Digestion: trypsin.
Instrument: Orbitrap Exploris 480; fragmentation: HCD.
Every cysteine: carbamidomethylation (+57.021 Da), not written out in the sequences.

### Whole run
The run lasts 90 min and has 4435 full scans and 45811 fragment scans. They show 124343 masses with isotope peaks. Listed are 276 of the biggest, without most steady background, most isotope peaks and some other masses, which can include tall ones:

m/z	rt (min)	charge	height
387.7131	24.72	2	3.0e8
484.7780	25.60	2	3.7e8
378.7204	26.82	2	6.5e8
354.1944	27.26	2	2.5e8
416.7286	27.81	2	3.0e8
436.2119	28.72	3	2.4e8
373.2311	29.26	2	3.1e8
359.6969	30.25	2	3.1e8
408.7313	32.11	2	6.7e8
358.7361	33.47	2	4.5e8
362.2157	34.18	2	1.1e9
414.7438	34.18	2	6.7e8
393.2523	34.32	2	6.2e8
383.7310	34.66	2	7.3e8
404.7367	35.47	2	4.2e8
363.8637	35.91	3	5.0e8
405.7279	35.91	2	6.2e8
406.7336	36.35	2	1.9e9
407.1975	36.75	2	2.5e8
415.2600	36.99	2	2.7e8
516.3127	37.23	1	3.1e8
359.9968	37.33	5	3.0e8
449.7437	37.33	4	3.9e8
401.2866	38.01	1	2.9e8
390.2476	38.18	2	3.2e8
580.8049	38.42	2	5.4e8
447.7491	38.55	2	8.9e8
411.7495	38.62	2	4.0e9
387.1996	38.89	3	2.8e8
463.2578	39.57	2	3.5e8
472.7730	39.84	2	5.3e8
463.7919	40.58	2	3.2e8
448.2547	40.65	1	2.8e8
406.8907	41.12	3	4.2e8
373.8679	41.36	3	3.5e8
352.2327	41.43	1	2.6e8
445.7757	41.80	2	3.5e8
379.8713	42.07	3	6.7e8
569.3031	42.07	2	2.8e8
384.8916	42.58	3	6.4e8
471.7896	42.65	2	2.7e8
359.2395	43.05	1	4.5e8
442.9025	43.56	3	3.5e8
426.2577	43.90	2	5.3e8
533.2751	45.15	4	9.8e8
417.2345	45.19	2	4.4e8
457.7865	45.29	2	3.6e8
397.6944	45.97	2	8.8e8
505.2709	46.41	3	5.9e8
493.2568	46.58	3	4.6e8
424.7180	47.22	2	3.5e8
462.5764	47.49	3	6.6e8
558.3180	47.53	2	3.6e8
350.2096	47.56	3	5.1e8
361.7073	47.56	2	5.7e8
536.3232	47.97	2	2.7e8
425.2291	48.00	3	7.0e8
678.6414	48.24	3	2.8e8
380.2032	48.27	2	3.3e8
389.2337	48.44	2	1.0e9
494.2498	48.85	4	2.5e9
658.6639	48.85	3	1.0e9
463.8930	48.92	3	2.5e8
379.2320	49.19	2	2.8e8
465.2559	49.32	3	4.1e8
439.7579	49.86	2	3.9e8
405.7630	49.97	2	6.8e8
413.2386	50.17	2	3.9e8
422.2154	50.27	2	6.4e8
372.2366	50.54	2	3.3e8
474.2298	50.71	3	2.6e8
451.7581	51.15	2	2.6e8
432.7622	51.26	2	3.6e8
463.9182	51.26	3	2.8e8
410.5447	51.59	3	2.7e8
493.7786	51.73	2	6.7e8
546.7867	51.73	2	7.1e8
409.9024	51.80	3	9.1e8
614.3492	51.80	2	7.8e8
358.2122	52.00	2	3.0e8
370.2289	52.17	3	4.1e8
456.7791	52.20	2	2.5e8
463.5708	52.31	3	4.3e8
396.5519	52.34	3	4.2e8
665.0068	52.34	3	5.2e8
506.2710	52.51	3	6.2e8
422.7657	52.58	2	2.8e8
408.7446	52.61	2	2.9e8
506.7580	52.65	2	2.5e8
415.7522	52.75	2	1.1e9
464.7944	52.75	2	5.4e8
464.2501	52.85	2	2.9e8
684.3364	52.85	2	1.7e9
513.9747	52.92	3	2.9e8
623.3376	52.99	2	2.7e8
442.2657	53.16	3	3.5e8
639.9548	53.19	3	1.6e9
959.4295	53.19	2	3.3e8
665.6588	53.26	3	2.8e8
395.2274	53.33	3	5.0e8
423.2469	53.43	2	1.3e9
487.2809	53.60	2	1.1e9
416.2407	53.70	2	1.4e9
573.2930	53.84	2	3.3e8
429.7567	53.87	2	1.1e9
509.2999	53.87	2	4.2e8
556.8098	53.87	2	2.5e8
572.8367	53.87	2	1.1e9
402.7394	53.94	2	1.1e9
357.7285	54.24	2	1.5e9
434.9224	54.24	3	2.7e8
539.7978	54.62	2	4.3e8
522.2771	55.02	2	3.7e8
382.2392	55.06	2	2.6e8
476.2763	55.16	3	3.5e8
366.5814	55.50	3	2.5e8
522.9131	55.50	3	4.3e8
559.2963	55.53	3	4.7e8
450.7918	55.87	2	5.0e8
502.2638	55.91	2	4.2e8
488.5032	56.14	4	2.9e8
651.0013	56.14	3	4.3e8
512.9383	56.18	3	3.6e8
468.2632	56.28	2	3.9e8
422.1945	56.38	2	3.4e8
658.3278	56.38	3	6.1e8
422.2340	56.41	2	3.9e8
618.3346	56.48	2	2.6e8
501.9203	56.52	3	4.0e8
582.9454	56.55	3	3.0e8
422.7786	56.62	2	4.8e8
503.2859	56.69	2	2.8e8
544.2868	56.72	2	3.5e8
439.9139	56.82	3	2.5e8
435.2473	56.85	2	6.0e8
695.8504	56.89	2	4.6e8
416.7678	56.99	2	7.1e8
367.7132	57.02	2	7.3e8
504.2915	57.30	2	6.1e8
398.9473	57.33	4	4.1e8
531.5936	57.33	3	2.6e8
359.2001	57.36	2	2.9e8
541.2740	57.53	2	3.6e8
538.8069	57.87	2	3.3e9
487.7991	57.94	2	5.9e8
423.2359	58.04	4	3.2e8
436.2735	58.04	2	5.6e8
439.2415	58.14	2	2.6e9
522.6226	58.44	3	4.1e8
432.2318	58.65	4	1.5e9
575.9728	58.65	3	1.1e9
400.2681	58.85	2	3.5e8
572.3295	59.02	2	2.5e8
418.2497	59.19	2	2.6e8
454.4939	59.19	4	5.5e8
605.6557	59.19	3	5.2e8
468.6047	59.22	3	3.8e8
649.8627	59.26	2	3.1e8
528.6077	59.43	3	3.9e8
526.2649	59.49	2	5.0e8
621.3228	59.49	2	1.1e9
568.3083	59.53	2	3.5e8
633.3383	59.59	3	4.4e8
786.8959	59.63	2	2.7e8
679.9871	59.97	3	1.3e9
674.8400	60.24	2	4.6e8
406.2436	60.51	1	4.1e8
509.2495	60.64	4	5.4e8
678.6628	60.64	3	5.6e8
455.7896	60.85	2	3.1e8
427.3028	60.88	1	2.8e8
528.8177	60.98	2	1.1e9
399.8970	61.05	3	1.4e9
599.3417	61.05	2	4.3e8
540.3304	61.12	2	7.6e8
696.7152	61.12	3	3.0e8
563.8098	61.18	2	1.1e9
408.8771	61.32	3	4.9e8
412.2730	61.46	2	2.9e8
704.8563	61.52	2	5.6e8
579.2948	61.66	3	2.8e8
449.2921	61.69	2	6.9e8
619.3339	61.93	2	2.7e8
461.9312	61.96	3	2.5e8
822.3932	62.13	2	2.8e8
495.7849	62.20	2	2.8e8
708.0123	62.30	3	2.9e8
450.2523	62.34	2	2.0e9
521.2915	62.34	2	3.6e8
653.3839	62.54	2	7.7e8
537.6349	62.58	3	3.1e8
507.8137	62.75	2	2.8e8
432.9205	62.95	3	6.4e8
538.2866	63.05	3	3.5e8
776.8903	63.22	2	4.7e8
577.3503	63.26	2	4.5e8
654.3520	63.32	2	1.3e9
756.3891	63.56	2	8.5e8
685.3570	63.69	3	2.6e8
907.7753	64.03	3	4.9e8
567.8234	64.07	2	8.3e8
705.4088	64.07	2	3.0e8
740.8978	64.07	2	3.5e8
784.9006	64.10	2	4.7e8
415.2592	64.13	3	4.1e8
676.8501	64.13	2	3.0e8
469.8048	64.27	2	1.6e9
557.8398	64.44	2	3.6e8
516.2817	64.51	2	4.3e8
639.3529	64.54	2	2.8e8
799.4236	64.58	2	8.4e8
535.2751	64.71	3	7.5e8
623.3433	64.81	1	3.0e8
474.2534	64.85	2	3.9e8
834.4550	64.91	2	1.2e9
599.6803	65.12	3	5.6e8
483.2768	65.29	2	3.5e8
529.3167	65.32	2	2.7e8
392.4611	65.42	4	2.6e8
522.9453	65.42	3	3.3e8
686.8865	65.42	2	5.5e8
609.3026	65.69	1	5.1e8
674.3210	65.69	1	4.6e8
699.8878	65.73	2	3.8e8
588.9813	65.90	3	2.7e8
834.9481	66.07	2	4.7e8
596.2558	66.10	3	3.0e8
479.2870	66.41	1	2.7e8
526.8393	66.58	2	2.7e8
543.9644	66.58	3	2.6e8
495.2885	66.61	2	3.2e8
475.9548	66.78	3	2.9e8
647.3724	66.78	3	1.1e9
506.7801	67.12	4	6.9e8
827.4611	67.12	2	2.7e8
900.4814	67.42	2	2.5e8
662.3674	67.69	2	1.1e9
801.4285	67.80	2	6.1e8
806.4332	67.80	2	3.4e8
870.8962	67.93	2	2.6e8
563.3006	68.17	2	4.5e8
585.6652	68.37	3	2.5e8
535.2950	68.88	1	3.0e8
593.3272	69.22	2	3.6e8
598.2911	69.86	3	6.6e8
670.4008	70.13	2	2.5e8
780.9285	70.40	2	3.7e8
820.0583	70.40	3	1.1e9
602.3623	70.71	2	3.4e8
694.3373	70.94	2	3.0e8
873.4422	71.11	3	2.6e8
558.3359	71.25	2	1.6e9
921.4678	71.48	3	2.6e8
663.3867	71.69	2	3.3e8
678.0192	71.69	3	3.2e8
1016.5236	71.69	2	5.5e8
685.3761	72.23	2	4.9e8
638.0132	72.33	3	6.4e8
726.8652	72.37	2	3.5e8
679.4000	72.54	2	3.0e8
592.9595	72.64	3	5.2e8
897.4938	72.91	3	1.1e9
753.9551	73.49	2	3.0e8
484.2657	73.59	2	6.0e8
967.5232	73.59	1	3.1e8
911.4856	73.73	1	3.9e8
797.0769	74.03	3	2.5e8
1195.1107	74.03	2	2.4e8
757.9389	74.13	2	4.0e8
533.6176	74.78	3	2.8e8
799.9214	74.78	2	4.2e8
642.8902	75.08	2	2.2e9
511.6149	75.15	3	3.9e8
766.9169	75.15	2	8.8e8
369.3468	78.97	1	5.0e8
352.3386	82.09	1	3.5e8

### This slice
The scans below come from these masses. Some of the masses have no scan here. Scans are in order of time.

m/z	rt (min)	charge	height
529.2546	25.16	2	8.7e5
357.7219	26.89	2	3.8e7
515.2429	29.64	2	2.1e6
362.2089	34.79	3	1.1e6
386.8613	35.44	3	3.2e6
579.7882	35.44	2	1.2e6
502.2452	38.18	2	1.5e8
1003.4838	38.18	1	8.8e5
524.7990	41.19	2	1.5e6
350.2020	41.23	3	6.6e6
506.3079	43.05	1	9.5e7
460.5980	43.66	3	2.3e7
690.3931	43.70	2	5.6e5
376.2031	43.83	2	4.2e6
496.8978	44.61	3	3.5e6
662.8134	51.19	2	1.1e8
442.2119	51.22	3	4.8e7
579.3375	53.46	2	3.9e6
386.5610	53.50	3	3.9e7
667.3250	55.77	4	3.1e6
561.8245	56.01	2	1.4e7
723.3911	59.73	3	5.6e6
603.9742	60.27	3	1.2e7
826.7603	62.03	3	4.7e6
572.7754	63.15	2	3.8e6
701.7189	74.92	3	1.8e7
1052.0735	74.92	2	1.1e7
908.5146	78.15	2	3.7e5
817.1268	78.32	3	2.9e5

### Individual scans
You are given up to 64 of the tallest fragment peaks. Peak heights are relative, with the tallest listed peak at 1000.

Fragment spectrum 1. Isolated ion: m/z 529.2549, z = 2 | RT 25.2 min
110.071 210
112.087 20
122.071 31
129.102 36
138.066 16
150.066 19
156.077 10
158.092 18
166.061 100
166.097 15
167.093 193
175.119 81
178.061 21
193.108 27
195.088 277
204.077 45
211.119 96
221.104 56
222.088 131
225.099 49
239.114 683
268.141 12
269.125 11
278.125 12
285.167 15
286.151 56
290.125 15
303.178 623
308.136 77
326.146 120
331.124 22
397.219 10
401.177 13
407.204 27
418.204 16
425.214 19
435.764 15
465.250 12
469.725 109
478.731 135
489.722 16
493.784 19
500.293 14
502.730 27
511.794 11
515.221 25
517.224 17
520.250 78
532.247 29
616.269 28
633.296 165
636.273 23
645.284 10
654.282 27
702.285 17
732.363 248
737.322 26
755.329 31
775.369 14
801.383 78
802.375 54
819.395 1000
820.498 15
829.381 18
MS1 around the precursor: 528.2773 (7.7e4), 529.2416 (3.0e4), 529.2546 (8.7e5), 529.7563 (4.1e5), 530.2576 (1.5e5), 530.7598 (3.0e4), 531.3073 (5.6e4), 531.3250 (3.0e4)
Ions assigned:
110.071  imm H
112.087  imm R-NH3
158.092  y1-NH3
175.119  y1
211.119  a2
221.104  b2-H2O
225.099  int(HS)
239.114  b2
285.167  y2-H2O
286.151  y2-NH3
303.178  y2
308.136  b3-H2O
326.146  b3
331.124  int(TND)
397.219  a4
401.177  y3-NH3
407.204  b4-H2O
418.204  y3
425.214  b4
469.725  y8-H2O(2+)
478.731  y8(2+)
515.221  y4-NH3
520.250  precursor-H2O(2+)
532.247  y4
616.269  y5-NH3
633.296  y5
732.363  y6
737.322  b7-H2O
755.329  b7
801.383  y7-H2O
802.375  y7-NH3
819.395  y7
Match: THSVTNDQR
Match confidence: 99%
Competing matches: none close

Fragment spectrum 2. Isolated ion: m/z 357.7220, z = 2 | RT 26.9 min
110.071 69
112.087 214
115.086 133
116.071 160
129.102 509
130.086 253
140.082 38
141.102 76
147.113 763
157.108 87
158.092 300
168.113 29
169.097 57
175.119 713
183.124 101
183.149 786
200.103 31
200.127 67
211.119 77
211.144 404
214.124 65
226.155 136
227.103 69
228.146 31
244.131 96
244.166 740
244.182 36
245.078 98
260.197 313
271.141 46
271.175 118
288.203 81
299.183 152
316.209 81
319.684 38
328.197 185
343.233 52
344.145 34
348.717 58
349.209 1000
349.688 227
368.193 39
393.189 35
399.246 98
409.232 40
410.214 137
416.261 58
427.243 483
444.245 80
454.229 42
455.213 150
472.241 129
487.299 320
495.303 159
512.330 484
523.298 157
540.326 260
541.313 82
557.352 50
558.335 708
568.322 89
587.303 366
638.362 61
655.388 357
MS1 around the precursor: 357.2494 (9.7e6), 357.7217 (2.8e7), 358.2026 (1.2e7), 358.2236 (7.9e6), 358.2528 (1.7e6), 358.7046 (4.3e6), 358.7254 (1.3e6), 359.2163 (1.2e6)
Ions assigned: none made
Match: no peptide assigned

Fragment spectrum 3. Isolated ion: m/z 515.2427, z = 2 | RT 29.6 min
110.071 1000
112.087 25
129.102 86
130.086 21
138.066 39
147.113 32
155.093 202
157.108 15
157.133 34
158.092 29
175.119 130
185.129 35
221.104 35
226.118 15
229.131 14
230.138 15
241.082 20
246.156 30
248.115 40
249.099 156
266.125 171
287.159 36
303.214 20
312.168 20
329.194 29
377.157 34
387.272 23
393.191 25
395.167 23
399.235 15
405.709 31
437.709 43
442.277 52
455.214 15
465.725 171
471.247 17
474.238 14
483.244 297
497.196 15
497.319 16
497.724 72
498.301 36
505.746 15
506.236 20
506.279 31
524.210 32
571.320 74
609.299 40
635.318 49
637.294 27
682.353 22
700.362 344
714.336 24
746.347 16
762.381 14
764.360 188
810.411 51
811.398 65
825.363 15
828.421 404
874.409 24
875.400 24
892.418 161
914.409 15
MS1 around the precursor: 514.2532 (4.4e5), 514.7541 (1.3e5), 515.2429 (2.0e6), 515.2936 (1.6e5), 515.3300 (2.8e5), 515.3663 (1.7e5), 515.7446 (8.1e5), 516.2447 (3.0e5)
Ions assigned:
110.071  imm H
112.087  imm R-NH3
157.108  y1-H2O
158.092  y1-NH3
175.119  y1
229.131  y2-NH3
246.156  y2
248.115  b2-H2O
249.099  b2-NH3
266.125  b2
329.194  y3-CH4SO
377.157  b3-H2O
393.191  y3
395.167  b3
437.709  y7-H2O(2+)
442.277  y4-CH4SO
483.244  precursor-CH4SO(2+)
506.236  precursor-H2O(2+)
506.279  y4
524.210  b4
571.320  y5-CH4SO
609.299  a5
635.318  y5
637.294  b5
700.362  y6-CH4SO
746.347  y6-H2O
764.360  y6
828.421  y7-CH4SO
874.409  y7-H2O
875.400  y7-NH3
892.418  y7
Match: HQEEIM[+15.9949]AR
Match confidence: 99%
Competing matches: none close

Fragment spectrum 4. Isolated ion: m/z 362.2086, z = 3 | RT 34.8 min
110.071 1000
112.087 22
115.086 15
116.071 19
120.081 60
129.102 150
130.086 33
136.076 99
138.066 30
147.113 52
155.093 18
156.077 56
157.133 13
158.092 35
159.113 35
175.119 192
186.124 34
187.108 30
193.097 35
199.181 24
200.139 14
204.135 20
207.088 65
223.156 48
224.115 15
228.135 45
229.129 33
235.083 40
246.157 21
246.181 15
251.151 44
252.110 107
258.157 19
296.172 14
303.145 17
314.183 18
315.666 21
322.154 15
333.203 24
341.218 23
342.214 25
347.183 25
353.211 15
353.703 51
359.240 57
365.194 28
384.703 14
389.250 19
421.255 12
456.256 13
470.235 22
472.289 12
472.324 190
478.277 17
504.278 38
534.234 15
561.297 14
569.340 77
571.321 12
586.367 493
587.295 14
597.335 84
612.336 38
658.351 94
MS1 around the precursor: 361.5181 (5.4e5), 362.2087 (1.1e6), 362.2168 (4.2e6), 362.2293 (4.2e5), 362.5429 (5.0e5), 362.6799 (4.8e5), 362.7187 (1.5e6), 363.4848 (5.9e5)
Ions assigned:
112.087  imm R-NH3
158.092  y1-NH3
175.119  y1
186.124  y3-H2O(2+)
384.703  y7-H2O(2+)
389.250  y3
504.278  y4
561.297  y5
658.351  y6
Match: IGKQPGDTIR
Match confidence: 85%
Competing matches: none close

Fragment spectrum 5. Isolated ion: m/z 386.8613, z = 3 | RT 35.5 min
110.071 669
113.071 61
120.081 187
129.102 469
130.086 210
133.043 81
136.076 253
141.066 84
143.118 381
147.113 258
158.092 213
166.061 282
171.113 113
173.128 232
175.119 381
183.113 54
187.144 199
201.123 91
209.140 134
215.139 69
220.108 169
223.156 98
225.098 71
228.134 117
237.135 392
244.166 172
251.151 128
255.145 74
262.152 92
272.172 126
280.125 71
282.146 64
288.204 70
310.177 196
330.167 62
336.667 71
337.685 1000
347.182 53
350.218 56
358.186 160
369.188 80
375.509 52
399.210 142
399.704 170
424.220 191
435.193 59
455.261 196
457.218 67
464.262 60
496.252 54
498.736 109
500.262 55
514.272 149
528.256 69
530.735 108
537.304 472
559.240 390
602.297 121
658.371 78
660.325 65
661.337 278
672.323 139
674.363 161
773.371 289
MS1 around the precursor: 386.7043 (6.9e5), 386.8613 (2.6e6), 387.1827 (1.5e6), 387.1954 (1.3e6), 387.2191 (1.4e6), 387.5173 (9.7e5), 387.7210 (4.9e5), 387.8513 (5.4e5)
Ions assigned:
110.071  imm H
133.043  imm C(cam)
158.092  a2
175.119  y1
262.152  y2
280.125  y4(2+)
336.667  y5(2+)
399.210  y3
559.240  y4
672.323  y5
773.371  y6
Match: NATVTICHSR
Match confidence: 99%
Competing matches: none close

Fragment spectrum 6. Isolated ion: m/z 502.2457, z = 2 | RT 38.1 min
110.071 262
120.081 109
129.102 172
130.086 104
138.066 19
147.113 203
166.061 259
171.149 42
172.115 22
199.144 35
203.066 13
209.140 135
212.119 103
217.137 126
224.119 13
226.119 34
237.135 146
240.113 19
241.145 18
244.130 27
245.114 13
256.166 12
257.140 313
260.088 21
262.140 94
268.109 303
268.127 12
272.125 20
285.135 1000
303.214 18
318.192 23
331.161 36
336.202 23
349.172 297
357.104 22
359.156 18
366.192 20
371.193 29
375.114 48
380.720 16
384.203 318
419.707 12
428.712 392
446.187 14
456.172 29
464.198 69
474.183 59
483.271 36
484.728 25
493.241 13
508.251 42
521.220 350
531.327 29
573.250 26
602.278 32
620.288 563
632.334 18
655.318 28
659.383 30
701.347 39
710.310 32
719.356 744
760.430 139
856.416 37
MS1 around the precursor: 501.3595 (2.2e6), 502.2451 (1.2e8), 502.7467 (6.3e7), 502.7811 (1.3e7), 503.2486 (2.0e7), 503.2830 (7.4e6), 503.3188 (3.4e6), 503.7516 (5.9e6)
Ions assigned:
110.071  imm H
120.081  imm F
129.102  y1-H2O
130.086  y1-NH3
147.113  y1
171.149  int(VV-CO)
199.144  int(VV)
203.066  int(DS)
209.140  int(HV-CO)
237.135  int(HV)
244.130  y2-H2O
245.114  y2-NH3
256.166  int(VVG)
257.140  a2
260.088  int(GDS)
262.140  y2
272.125  int(VGD)
285.135  b2
331.161  y3-H2O
336.202  int(HVV)
349.172  y3
359.156  int(VGDS)
366.192  b3-H2O
371.193  int(VVGD)
375.114  int(GDSD)
384.203  b3
419.707  y8-H2O(2+)
428.712  y8(2+)
446.187  y4-H2O
464.198  y4
483.271  b4
493.241  precursor-H2O(2+)
521.220  y5
602.278  y6-H2O
620.288  y6
655.318  b6
701.347  y7-H2O
719.356  y7
856.416  y8
Match: FHVVGDSDK
Match confidence: 99%
Competing matches: none close

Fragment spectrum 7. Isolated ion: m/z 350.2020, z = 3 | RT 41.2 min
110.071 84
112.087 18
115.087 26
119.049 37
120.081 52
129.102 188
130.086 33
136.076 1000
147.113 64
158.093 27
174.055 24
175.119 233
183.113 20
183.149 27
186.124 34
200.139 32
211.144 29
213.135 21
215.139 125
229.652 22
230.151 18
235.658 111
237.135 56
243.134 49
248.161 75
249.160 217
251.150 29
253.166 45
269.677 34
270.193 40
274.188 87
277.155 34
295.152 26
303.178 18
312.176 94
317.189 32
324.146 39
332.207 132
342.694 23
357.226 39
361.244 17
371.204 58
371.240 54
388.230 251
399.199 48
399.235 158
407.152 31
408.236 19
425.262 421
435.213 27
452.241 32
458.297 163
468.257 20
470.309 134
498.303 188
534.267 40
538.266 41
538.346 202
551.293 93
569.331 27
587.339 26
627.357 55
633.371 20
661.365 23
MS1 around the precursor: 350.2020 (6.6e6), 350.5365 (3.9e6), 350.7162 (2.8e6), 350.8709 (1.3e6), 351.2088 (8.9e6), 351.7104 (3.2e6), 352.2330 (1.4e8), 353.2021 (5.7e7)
Ions assigned:
112.087  imm R-NH3
136.076  imm Y
158.093  y1-NH3
175.119  y1
253.166  b2-NH3
270.193  b2
274.188  y2
371.204  y3-NH3
371.240  a3
388.230  y3
399.235  b3
468.257  y7(2+)
470.309  a4
498.303  b4
534.267  y4-NH3
551.293  y4
633.371  a5
661.365  b5
Match: LREVYNVR
Match confidence: 99%
Competing matches: none close

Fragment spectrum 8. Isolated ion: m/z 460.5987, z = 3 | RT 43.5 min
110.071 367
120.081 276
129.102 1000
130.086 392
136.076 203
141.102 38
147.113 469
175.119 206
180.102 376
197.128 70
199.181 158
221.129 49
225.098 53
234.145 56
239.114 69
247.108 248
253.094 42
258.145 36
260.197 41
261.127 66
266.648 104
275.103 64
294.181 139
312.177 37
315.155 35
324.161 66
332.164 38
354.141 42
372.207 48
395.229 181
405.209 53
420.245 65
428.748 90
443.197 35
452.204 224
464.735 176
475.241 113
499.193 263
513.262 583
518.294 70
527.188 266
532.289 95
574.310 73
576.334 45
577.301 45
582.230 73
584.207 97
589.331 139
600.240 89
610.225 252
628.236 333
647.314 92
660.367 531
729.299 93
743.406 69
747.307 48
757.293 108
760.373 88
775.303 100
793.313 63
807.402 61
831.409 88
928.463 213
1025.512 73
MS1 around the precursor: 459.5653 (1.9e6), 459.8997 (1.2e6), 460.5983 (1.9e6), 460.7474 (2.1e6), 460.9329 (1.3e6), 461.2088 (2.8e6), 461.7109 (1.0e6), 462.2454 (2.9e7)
Ions assigned:
110.071  imm H
136.076  imm Y
175.119  y1
199.181  a2
312.177  y2
395.229  b8-NH3(2+)
464.735  y8(2+)
475.241  y3
513.262  y9(2+)
574.310  y4
760.373  y6
831.409  y7
928.463  y8
1025.512  y9
Match: IIKPPAGEVYHR
Match confidence: 99%
Competing matches: none close
Apparently also in the isolation window: LM[+15.9949]AALTER, charge 2, m/z 460.75; its peaks: b2 261.127, b3 332.164, y3 405.209, y4 518.294, y5 589.331, y6 660.367, y7 807.402

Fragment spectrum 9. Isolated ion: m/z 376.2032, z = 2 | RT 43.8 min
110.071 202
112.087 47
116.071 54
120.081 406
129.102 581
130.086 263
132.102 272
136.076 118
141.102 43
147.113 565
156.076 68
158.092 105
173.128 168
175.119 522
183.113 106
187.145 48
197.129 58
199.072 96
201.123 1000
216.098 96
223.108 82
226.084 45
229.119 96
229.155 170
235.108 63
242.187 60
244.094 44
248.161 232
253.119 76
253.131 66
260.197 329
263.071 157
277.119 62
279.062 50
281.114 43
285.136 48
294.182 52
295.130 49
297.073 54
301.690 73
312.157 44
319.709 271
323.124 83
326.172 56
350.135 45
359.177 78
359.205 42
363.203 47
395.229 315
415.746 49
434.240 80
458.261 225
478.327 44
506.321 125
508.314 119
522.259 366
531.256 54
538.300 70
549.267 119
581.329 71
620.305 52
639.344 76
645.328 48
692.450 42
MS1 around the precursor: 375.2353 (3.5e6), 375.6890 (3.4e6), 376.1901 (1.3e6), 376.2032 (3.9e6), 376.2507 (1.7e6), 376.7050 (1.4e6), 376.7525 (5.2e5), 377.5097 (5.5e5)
Ions assigned: none made
Match: unassigned

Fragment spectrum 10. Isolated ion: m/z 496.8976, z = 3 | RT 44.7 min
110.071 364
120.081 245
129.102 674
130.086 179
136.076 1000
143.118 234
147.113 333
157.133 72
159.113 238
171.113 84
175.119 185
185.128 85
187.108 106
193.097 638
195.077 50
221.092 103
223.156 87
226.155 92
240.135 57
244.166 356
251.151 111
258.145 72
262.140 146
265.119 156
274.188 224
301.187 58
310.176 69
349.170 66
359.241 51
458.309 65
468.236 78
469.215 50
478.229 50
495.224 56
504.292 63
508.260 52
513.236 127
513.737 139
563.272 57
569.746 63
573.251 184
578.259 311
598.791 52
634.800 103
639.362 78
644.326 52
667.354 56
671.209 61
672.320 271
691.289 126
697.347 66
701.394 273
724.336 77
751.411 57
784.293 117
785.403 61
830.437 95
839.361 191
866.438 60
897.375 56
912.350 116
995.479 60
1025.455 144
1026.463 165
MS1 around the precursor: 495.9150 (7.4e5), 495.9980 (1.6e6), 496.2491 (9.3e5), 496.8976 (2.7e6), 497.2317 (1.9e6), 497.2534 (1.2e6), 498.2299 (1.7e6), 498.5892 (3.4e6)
Ions assigned:
110.071  imm H
129.102  y1-H2O
130.086  y1-NH3
136.076  imm Y
147.113  y1
193.097  a2
221.092  b2
226.155  y2-H2O
244.166  y2
495.224  int(DHEL)
569.746  y9-NH3(2+)
578.259  y9(2+)
634.800  y10(2+)
751.411  y6
866.438  y7
995.479  y8
Match: GYICEDHELQPK
Match confidence: 99%
Competing matches: none close
Apparently also in the isolation window: KEDAEVLAVSVDSEHSHK, charge 4, m/z 495.75; its peaks: b2 258.145, y4 508.260, b5 573.251, b6 672.320, y6 724.336, b7 785.403, y7 839.361

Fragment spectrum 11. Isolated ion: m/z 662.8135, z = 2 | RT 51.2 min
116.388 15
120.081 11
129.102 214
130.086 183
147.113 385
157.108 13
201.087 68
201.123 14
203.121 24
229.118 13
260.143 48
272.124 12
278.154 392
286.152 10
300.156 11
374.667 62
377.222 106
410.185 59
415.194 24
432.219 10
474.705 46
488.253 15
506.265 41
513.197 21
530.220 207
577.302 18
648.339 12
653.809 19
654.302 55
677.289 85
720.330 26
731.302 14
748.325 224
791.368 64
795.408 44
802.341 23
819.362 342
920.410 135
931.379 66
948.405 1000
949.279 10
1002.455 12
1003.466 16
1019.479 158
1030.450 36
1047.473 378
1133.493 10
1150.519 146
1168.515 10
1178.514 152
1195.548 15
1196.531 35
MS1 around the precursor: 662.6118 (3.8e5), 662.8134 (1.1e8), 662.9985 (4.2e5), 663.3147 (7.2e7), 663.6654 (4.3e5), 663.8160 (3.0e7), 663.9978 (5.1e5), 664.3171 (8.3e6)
Ions assigned:
120.081  imm F
129.102  y1-H2O
130.086  y1-NH3
147.113  y1
201.087  int(AE)
201.123  int(EV-CO)
229.118  int(EV)
260.143  y2-H2O
272.124  int(AAE)
278.154  y2
286.152  b2
300.156  int(AEV)
374.667  b6(2+)
377.222  y3
410.185  b7(2+)
415.194  b3
474.705  b8(2+)
488.253  y4-H2O
506.265  y4
513.197  b4-NH3
530.220  b4
577.302  y5
648.339  y6
653.809  precursor-H2O(2+)
654.302  precursor-NH3(2+)
677.289  b5
720.330  a6
731.302  b6-NH3
748.325  b6
791.368  a7
795.408  y7
802.341  b7-NH3
819.362  b7
920.410  a8
931.379  b8-NH3
948.405  b8
1019.479  a9
1030.450  b9-NH3
1047.473  b9
1150.519  a10
1168.515  y10
1178.514  b10
Match: REEDFAAEVMK
Match confidence: 99%
Competing matches: none close

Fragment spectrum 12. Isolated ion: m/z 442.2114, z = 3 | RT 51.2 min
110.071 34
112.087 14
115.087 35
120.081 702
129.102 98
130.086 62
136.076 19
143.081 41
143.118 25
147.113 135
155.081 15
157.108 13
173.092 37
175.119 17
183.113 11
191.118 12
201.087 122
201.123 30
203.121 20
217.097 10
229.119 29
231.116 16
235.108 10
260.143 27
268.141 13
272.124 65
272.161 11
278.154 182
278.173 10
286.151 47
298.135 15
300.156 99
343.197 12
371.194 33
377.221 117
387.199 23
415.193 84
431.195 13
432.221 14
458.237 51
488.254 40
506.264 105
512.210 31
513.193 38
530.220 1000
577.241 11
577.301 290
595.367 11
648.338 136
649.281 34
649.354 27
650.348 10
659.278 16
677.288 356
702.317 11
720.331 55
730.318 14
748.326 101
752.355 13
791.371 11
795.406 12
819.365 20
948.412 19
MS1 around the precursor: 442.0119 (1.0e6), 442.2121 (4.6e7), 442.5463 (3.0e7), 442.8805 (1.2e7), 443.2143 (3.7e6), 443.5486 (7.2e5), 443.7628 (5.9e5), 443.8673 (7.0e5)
The same neutral mass as scan 11, in a different charge state and at about the same time. Recurring here: that scan's b8, y1, y2, y3, y4, y5, y6 and y7.
Ions assigned:
112.087  imm R-NH3
115.087  int(AA-CO)
120.081  imm F
129.102  y1-H2O
130.086  y1-NH3
143.081  int(AA)
147.113  y1
173.092  int(AE-CO)
201.087  int(AE)
201.123  int(EV-CO)
203.121  int(VM-CO)
229.119  int(EV)
231.116  int(VM)
260.143  y2-H2O
268.141  b2-H2O
272.124  int(AAE)
278.154  y2
286.151  b2
300.156  int(AEV)
371.194  int(AAEV)
377.221  y3
387.199  a3
415.193  b3
431.195  int(AEVM)
488.254  y4-H2O
506.264  y4
512.210  b4-H2O
513.193  b4-NH3
530.220  b4
577.301  y5
648.338  y6
659.278  b5-H2O
677.288  b5
720.331  a6
730.318  b6-H2O
748.326  b6
791.371  a7
795.406  y7
819.365  b7
948.412  b8
Match: REEDFAAEVMK
Match confidence: 99%
Competing matches: none close

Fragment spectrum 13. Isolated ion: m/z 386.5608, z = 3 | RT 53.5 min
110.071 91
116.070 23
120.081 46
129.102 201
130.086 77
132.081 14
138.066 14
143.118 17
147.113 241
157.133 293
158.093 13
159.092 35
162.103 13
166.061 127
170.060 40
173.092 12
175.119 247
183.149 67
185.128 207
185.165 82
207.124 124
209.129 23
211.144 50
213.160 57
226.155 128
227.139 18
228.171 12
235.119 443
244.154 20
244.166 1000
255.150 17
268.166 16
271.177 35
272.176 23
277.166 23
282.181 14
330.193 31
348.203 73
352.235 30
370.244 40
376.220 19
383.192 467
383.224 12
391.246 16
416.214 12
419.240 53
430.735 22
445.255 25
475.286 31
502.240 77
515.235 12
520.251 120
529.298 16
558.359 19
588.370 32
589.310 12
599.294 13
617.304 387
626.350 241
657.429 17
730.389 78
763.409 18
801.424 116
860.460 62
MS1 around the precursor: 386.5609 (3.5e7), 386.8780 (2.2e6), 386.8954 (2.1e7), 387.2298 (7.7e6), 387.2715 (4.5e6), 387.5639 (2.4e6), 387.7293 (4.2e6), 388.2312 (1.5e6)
Ions assigned:
110.071  imm H
129.102  y1-H2O
130.086  y1-NH3
147.113  y1
157.133  a2
185.128  b2
226.155  y2-H2O
227.139  y2-NH3
244.166  y2
268.166  int(PLG)
282.181  int(AIP)
348.203  int(IPH)
383.192  int(PLGD)
416.214  y4
419.240  int(AIPH)
430.735  y8(2+)
445.255  int(IPHP)
529.298  y5
617.304  int(PHPLGD)
626.350  y6
763.409  y7
860.460  y8
Match: IAIPHPLGDPK
Match confidence: 99%
Competing matches: none close

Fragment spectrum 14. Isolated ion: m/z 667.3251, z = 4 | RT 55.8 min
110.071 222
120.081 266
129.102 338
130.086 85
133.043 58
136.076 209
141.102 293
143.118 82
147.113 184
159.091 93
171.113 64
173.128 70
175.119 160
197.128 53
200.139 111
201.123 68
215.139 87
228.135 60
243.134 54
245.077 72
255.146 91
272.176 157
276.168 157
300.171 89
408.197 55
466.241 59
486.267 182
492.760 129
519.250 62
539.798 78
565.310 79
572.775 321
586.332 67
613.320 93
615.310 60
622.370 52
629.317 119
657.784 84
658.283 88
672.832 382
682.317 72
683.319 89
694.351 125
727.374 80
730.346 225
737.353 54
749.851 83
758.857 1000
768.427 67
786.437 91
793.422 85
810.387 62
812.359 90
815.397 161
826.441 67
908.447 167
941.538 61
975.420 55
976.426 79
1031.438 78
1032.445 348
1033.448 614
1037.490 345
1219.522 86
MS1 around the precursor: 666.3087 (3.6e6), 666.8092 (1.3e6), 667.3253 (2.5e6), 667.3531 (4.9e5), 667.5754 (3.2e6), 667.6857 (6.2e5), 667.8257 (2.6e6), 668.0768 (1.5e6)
Ions assigned:
110.071  imm H
120.081  imm F
133.043  imm C(cam)
143.118  int(LG-CO)
171.113  int(LG)
173.128  int(SL-CO)
175.119  y1
197.128  int(LT-H2O)
200.139  a2
201.123  int(SL)
215.139  int(LT)
228.135  b2
243.134  int(EL)
245.077  int(DE)
466.241  b4
492.760  y9(2+)
519.250  b9(2+)
565.310  b5
572.775  y10(2+)
613.320  y5
629.317  y11(2+)
672.832  y12(2+)
694.351  b6
730.346  y13(2+)
749.851  y14-H2O(2+)
758.857  y14(2+)
793.422  b7
815.397  y15(2+)
908.447  b8
1037.490  b9
Match: NLTHVEVDELGDSLCGASRPGHFR
Match confidence: 99%
Competing matches: none close

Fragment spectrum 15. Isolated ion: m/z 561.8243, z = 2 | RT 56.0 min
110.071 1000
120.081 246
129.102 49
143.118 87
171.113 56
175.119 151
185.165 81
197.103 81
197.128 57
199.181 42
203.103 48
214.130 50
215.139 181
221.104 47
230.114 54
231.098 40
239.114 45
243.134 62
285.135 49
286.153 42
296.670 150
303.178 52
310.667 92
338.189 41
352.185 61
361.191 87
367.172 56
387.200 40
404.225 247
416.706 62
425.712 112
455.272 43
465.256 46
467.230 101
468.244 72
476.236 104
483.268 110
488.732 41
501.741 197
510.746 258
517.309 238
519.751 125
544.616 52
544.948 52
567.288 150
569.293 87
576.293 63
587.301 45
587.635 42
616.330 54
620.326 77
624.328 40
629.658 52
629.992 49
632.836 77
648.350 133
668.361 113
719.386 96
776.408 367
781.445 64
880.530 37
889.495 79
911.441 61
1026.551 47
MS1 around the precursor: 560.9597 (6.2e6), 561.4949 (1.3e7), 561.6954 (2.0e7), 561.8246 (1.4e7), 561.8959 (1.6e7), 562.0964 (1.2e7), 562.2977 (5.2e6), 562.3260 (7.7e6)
Ions assigned:
129.102  y1-H2O
215.139  a2
243.134  b2
468.244  y4
569.293  y5
668.361  y6
781.445  y7
Match: EIVIVTGYTK
Match confidence: 90%
Competing matches: none close
Apparently also in the isolation window: GRPATHTETSILFHTQHLGAMLTQR, charge 5, m/z 561.49; its peaks: y1 175.119, b2 214.130, y2 303.178, y3 404.225, b5 483.268, y4 517.309, b6 620.326, y5 648.350, y6 719.386, y7 776.408, y8 889.495, y9 1026.551

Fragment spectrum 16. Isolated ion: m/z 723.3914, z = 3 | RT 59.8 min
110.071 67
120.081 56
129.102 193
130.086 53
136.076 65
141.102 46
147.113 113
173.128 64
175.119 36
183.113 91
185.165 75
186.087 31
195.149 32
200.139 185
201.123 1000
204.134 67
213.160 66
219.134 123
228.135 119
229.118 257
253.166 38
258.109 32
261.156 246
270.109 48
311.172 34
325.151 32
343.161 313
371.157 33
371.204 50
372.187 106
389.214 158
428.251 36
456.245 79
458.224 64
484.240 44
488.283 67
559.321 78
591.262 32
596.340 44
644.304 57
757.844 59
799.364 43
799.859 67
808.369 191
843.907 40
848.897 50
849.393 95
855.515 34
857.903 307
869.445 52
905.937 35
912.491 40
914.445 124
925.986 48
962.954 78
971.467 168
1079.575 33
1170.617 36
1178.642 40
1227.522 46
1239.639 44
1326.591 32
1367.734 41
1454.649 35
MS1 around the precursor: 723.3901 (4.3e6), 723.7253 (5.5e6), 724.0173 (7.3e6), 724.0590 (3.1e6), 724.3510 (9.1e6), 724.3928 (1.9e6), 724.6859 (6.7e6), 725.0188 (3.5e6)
Ions assigned:
173.128  a2
183.113  b2-H2O
201.123  b2
219.134  y2
258.109  int(AGE)
270.109  int(PGD)
311.172  b3-H2O
371.157  int(PGDT)
428.251  int(GELK)
458.224  b4
484.240  int(PGDTI)
596.340  int(PAGELK)
644.304  b5
869.445  b7
925.986  b17(2+)
1239.639  b11
1367.734  b12
Match: VTQEWKPAGELKPGDTIVLS
Match confidence: 90%
Competing matches: none close

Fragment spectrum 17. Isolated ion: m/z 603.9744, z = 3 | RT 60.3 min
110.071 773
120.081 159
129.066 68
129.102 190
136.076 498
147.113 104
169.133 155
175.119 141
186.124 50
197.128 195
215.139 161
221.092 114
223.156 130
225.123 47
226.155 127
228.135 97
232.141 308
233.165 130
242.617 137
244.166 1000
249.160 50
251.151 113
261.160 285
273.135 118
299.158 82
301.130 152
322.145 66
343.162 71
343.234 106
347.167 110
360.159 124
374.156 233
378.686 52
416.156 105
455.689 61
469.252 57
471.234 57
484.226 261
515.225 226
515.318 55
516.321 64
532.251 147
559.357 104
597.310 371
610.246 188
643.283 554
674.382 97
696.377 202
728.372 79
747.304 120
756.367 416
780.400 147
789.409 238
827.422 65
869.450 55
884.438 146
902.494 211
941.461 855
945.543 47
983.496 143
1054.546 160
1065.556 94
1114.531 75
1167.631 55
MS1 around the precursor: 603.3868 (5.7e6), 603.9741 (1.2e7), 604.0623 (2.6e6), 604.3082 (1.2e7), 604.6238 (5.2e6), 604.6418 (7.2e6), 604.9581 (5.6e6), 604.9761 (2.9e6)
Ions assigned:
110.071  imm H
136.076  imm Y
175.119  y1
228.135  int(VQ)
232.141  y2
242.617  y4(2+)
273.135  a2
299.158  y5(2+)
301.130  b2
322.145  b5(2+)
343.162  int(DVQ)
347.167  y3
378.686  b6(2+)
416.156  b3
471.234  y9(2+)
484.226  y4
515.225  b4
597.310  y5
643.283  b5
696.377  y6
728.372  a6
756.367  b6
827.422  y7
869.450  b7
884.438  y8
941.461  y9
983.496  b9
1054.546  y10
1114.531  b10
1167.631  y11
Match: HYDVQLIGGMVLHDGR
Match confidence: 99%
Competing matches: none close
Apparently also in the isolation window: HIEDDHYIDDLLSAR, charge 3, m/z 604.62; its peaks: b2 251.151, y5 559.357, b5 610.246, y6 674.382, b6 747.304, y7 789.409, y8 902.494, y9 1065.556

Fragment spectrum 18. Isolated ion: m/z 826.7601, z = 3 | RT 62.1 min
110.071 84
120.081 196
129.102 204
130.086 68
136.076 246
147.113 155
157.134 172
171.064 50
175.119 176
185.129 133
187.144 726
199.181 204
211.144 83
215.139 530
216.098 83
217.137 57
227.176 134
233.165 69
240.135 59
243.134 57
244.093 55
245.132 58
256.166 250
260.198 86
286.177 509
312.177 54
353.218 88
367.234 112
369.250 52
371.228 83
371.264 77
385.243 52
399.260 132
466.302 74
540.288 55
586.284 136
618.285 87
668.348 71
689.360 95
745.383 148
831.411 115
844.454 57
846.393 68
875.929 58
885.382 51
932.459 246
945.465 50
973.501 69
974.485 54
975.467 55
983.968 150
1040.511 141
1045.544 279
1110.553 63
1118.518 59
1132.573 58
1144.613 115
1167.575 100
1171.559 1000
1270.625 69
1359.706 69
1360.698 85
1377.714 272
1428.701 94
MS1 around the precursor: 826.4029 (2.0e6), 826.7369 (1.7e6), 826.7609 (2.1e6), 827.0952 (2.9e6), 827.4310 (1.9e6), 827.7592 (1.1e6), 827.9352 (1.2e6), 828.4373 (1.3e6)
Ions assigned:
110.071  imm H
129.102  y1-H2O
130.086  y1-NH3
147.113  y1
157.134  int(IA-CO)
185.129  int(IA)
187.144  a2
199.181  int(II-CO)
211.144  int(PL)
215.139  b2
216.098  int(NE-CO)
227.176  int(II)
243.134  int(EI)
244.093  int(NE)
260.198  y2
286.177  b3
371.228  y3-H2O
371.264  a4
399.260  b4
689.360  y13(2+)
745.383  y7
844.454  y8
875.929  y16(2+)
973.501  b9
983.968  y18(2+)
1040.511  y19(2+)
1110.553  y10
1132.573  y21(2+)
1167.575  y11
1359.706  y13-H2O
1360.698  y13-H2O+i
1377.714  y13
Match: TIAIITDMNQPLGHEVGNANEIK
Match confidence: 99%
Competing matches: none close
Apparently also in the isolation window: AAIIFEGENGDSQVLTYQDLHR, charge 3, m/z 826.08; its peaks: y1 175.119, b3 256.166, y2 312.177, b4 369.250, y4 540.288, y5 668.348, y6 831.411, y7 932.459, b9 945.465, y8 1045.544, y9 1144.613

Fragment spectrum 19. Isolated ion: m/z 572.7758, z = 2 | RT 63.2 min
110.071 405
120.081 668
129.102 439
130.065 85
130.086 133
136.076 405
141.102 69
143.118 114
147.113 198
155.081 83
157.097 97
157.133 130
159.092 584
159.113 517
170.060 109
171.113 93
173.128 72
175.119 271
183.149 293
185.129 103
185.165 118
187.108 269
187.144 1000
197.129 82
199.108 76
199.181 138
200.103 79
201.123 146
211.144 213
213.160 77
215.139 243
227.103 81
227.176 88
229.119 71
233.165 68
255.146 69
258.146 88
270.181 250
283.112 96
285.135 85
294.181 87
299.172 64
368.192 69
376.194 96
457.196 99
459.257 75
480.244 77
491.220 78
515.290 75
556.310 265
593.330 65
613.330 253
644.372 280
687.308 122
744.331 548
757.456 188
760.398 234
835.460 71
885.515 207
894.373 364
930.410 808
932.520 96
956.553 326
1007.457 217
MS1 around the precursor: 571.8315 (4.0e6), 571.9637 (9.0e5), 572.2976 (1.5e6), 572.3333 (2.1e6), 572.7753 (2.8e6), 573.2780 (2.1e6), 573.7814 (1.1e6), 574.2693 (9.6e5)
Ions assigned:
120.081  imm F
136.076  imm Y
159.092  imm W
175.119  y1
187.144  a2
197.129  b2-H2O
215.139  b2
457.196  y7-NH3(2+)
687.308  y5
744.331  y6
930.410  y7
Match: TLWGDFYSR
Match confidence: 95%
Competing matches: none close
Apparently also in the isolation window: LPLVFHLGSCVDNSR, charge 3, m/z 571.96; its peaks: b2 211.144, y3 376.194, y4 491.220, y8 894.373, y9 1007.457

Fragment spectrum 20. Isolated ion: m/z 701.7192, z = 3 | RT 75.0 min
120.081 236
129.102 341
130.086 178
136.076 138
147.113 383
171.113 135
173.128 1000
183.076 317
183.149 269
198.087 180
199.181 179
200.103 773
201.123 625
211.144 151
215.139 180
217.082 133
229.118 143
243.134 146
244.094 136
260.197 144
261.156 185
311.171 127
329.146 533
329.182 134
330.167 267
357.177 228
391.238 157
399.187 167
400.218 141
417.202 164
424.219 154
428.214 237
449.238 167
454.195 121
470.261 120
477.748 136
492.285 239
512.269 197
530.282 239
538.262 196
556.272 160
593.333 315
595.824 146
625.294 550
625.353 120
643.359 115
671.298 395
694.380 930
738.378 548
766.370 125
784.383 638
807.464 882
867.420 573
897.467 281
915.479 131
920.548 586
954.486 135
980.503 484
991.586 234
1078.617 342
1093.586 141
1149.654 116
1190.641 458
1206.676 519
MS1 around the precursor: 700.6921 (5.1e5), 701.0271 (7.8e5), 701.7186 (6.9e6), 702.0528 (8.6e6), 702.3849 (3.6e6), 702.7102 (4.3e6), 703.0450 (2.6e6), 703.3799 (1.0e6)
Ions assigned:
129.102  y1-H2O
130.086  y1-NH3
147.113  y1
171.113  int(IG)
183.076  b2-NH3
200.103  b2
201.123  int(EV-CO)
215.139  int(LT)
229.118  int(EV)
244.094  int(GAD)
260.197  y2
329.146  b3
329.182  int(IGAS)
357.177  int(QEV)
391.238  y3
400.218  a4
428.214  b4
492.285  y4
538.262  b6-H2O
556.272  b6
593.333  y5
671.298  b7
694.380  y6
766.370  b8-H2O
784.383  b8
807.464  y7
897.467  b9
920.548  y8
954.486  b10
991.586  y9
1078.617  y10
1149.654  y11
1206.676  y12
Match: AQEVGADIIGASALLTTTMIK
Match confidence: 99%
Competing matches: none close

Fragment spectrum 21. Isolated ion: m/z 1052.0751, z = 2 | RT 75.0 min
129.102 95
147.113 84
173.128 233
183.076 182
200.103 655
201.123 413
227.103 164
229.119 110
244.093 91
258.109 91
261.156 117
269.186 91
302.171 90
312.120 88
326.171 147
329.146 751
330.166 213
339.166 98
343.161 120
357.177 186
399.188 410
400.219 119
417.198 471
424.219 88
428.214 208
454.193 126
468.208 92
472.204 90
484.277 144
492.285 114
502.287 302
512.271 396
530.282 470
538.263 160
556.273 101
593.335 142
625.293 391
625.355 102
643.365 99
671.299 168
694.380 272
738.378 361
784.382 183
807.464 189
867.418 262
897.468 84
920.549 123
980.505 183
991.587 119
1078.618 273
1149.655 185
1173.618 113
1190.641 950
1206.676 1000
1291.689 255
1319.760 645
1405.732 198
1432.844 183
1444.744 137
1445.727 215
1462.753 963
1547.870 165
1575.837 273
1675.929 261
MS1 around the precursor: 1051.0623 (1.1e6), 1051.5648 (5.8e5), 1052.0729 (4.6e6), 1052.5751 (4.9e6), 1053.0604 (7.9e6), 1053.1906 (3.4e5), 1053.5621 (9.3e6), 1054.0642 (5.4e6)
The same neutral mass as scan 20, in a different charge state and at about the same time. Shared peaks include that scan's y5, y6, y7, y8, y9, y10, y11 and y12.
Ions assigned:
129.102  y1-H2O
147.113  y1
183.076  b2-NH3
200.103  b2
201.123  int(EV-CO)
229.119  int(EV)
244.093  int(GAD)
258.109  int(QE)
312.120  b3-NH3
329.146  b3
339.166  int(QEV-H2O)
343.161  int(VGAD)
357.177  int(QEV)
400.219  a4
428.214  b4
468.208  b5-NH3
492.285  y4
538.263  b6-H2O
556.273  b6
593.335  y5
671.299  b7
694.380  y6
784.382  b8
807.464  y7
897.468  b9
920.549  y8
991.587  y9
1078.618  y10
1149.655  y11
1206.676  y12
1319.760  y13
1432.844  y14
1547.870  y15
1675.929  y17
Match: AQEVGADIIGASALLTTTMIK
Match confidence: 99%
Competing matches: none close

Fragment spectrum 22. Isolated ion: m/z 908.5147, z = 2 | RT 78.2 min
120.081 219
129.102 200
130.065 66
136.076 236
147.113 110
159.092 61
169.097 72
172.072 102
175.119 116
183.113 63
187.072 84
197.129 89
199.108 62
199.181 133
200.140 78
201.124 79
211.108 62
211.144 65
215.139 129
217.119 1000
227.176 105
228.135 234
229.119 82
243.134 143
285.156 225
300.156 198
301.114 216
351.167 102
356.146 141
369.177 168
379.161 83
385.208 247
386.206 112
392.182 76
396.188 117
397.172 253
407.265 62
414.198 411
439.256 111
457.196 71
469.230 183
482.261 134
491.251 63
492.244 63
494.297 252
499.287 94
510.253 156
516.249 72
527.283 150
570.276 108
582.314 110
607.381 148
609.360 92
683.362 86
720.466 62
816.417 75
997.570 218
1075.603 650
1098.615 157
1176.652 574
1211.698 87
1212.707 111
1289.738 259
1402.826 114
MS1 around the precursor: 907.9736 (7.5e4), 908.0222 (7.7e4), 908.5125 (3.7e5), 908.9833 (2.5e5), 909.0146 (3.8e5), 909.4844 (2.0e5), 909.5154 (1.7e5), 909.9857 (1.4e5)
Ions assigned:
120.081  imm F
129.102  y1-H2O
147.113  y1
172.072  int(NG)
183.113  int(IS-H2O)
187.072  int(GE)
197.129  int(IT-H2O)
199.108  int(TP)
199.181  int(LI-CO)
200.140  a2
201.124  int(IS)
211.108  b2-NH3
215.139  int(IT)
227.176  int(LI)
228.135  b2
243.134  int(EL)
285.156  b3
300.156  int(GEL)
301.114  int(NGE)
356.146  int(PEE)
386.206  a4
396.188  b4-H2O
397.172  b4-NH3
407.265  y3
414.198  b4
457.196  int(TPEE)
469.230  int(PEEI)
494.297  y4
499.287  a5
510.253  b5-NH3
527.283  b5
582.314  int(PEEII)
607.381  y5
720.466  y6
1075.603  y9
1176.652  y10
1289.738  y11
1402.826  y12
Match: LNGELITPEEIISFIK
Match confidence: 90%
Competing matches: none close

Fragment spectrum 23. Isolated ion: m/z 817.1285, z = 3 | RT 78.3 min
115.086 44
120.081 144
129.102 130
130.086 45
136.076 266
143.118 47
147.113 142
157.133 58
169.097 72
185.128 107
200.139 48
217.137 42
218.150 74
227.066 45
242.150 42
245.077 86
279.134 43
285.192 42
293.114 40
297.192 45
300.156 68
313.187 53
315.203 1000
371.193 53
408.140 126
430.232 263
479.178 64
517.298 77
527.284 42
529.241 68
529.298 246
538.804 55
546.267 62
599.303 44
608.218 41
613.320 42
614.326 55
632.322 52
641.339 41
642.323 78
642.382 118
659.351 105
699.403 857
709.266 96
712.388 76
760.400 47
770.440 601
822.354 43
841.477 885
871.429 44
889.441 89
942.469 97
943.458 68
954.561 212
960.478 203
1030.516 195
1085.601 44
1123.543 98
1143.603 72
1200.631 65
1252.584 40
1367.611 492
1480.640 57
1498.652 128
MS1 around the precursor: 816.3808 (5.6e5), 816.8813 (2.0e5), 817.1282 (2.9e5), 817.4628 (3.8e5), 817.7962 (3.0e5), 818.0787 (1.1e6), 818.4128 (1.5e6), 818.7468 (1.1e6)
Ions assigned:
129.102  y1-H2O
130.086  y1-NH3
147.113  y1
157.133  a2
185.128  b2
300.156  b3
371.193  b4
430.232  y8(2+)
517.298  y5
613.320  b6
632.322  y6
712.388  b7
1030.516  y10
1143.603  y11
Match: IADALEVPLTAVLLGNNIDGLAEK
Match confidence: 90%
Competing matches: none close
Apparently also in the isolation window: GVGFNALTEAYEDMIAAGIVDPAK, charge 3, m/z 818.08; its peaks: y2 218.150, y3 315.203, y5 529.298, b6 546.267, y6 642.382, b7 659.351, y7 699.403, b8 760.400, y8 770.440, y9 841.477, b9 889.441, y10 954.561, b10 960.478, y11 1085.601, b11 1123.543, y12 1200.631, b12 1252.584, b13 1367.611, b14 1498.652

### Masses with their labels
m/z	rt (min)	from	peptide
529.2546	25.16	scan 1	THSVTNDQR
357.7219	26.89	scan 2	unlabelled
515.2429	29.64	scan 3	HQEEIM[+15.9949]AR
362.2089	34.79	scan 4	IGKQPGDTIR
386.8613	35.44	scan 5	NATVTICHSR
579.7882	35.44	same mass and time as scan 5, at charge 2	NATVTICHSR
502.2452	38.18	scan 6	FHVVGDSDK
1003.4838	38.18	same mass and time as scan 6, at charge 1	FHVVGDSDK
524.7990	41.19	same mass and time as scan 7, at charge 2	LREVYNVR
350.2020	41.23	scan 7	LREVYNVR
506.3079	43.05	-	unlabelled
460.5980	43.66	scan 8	IIKPPAGEVYHR
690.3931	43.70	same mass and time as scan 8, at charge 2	IIKPPAGEVYHR
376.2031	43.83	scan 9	unlabelled
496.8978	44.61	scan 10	GYICEDHELQPK
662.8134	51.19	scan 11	REEDFAAEVMK
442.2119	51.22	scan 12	REEDFAAEVMK
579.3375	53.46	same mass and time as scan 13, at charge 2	IAIPHPLGDPK
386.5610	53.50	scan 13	IAIPHPLGDPK
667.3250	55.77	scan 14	NLTHVEVDELGDSLCGASRPGHFR
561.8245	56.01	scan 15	EIVIVTGYTK
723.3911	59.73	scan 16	VTQEWKPAGELKPGDTIVLS
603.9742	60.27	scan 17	HYDVQLIGGMVLHDGR
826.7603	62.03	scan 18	TIAIITDMNQPLGHEVGNANEIK
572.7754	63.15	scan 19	TLWGDFYSR
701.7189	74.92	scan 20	AQEVGADIIGASALLTTTMIK
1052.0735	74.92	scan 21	AQEVGADIIGASALLTTTMIK
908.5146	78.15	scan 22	LNGELITPEEIISFIK
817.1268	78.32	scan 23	IADALEVPLTAVLLGNNIDGLAEK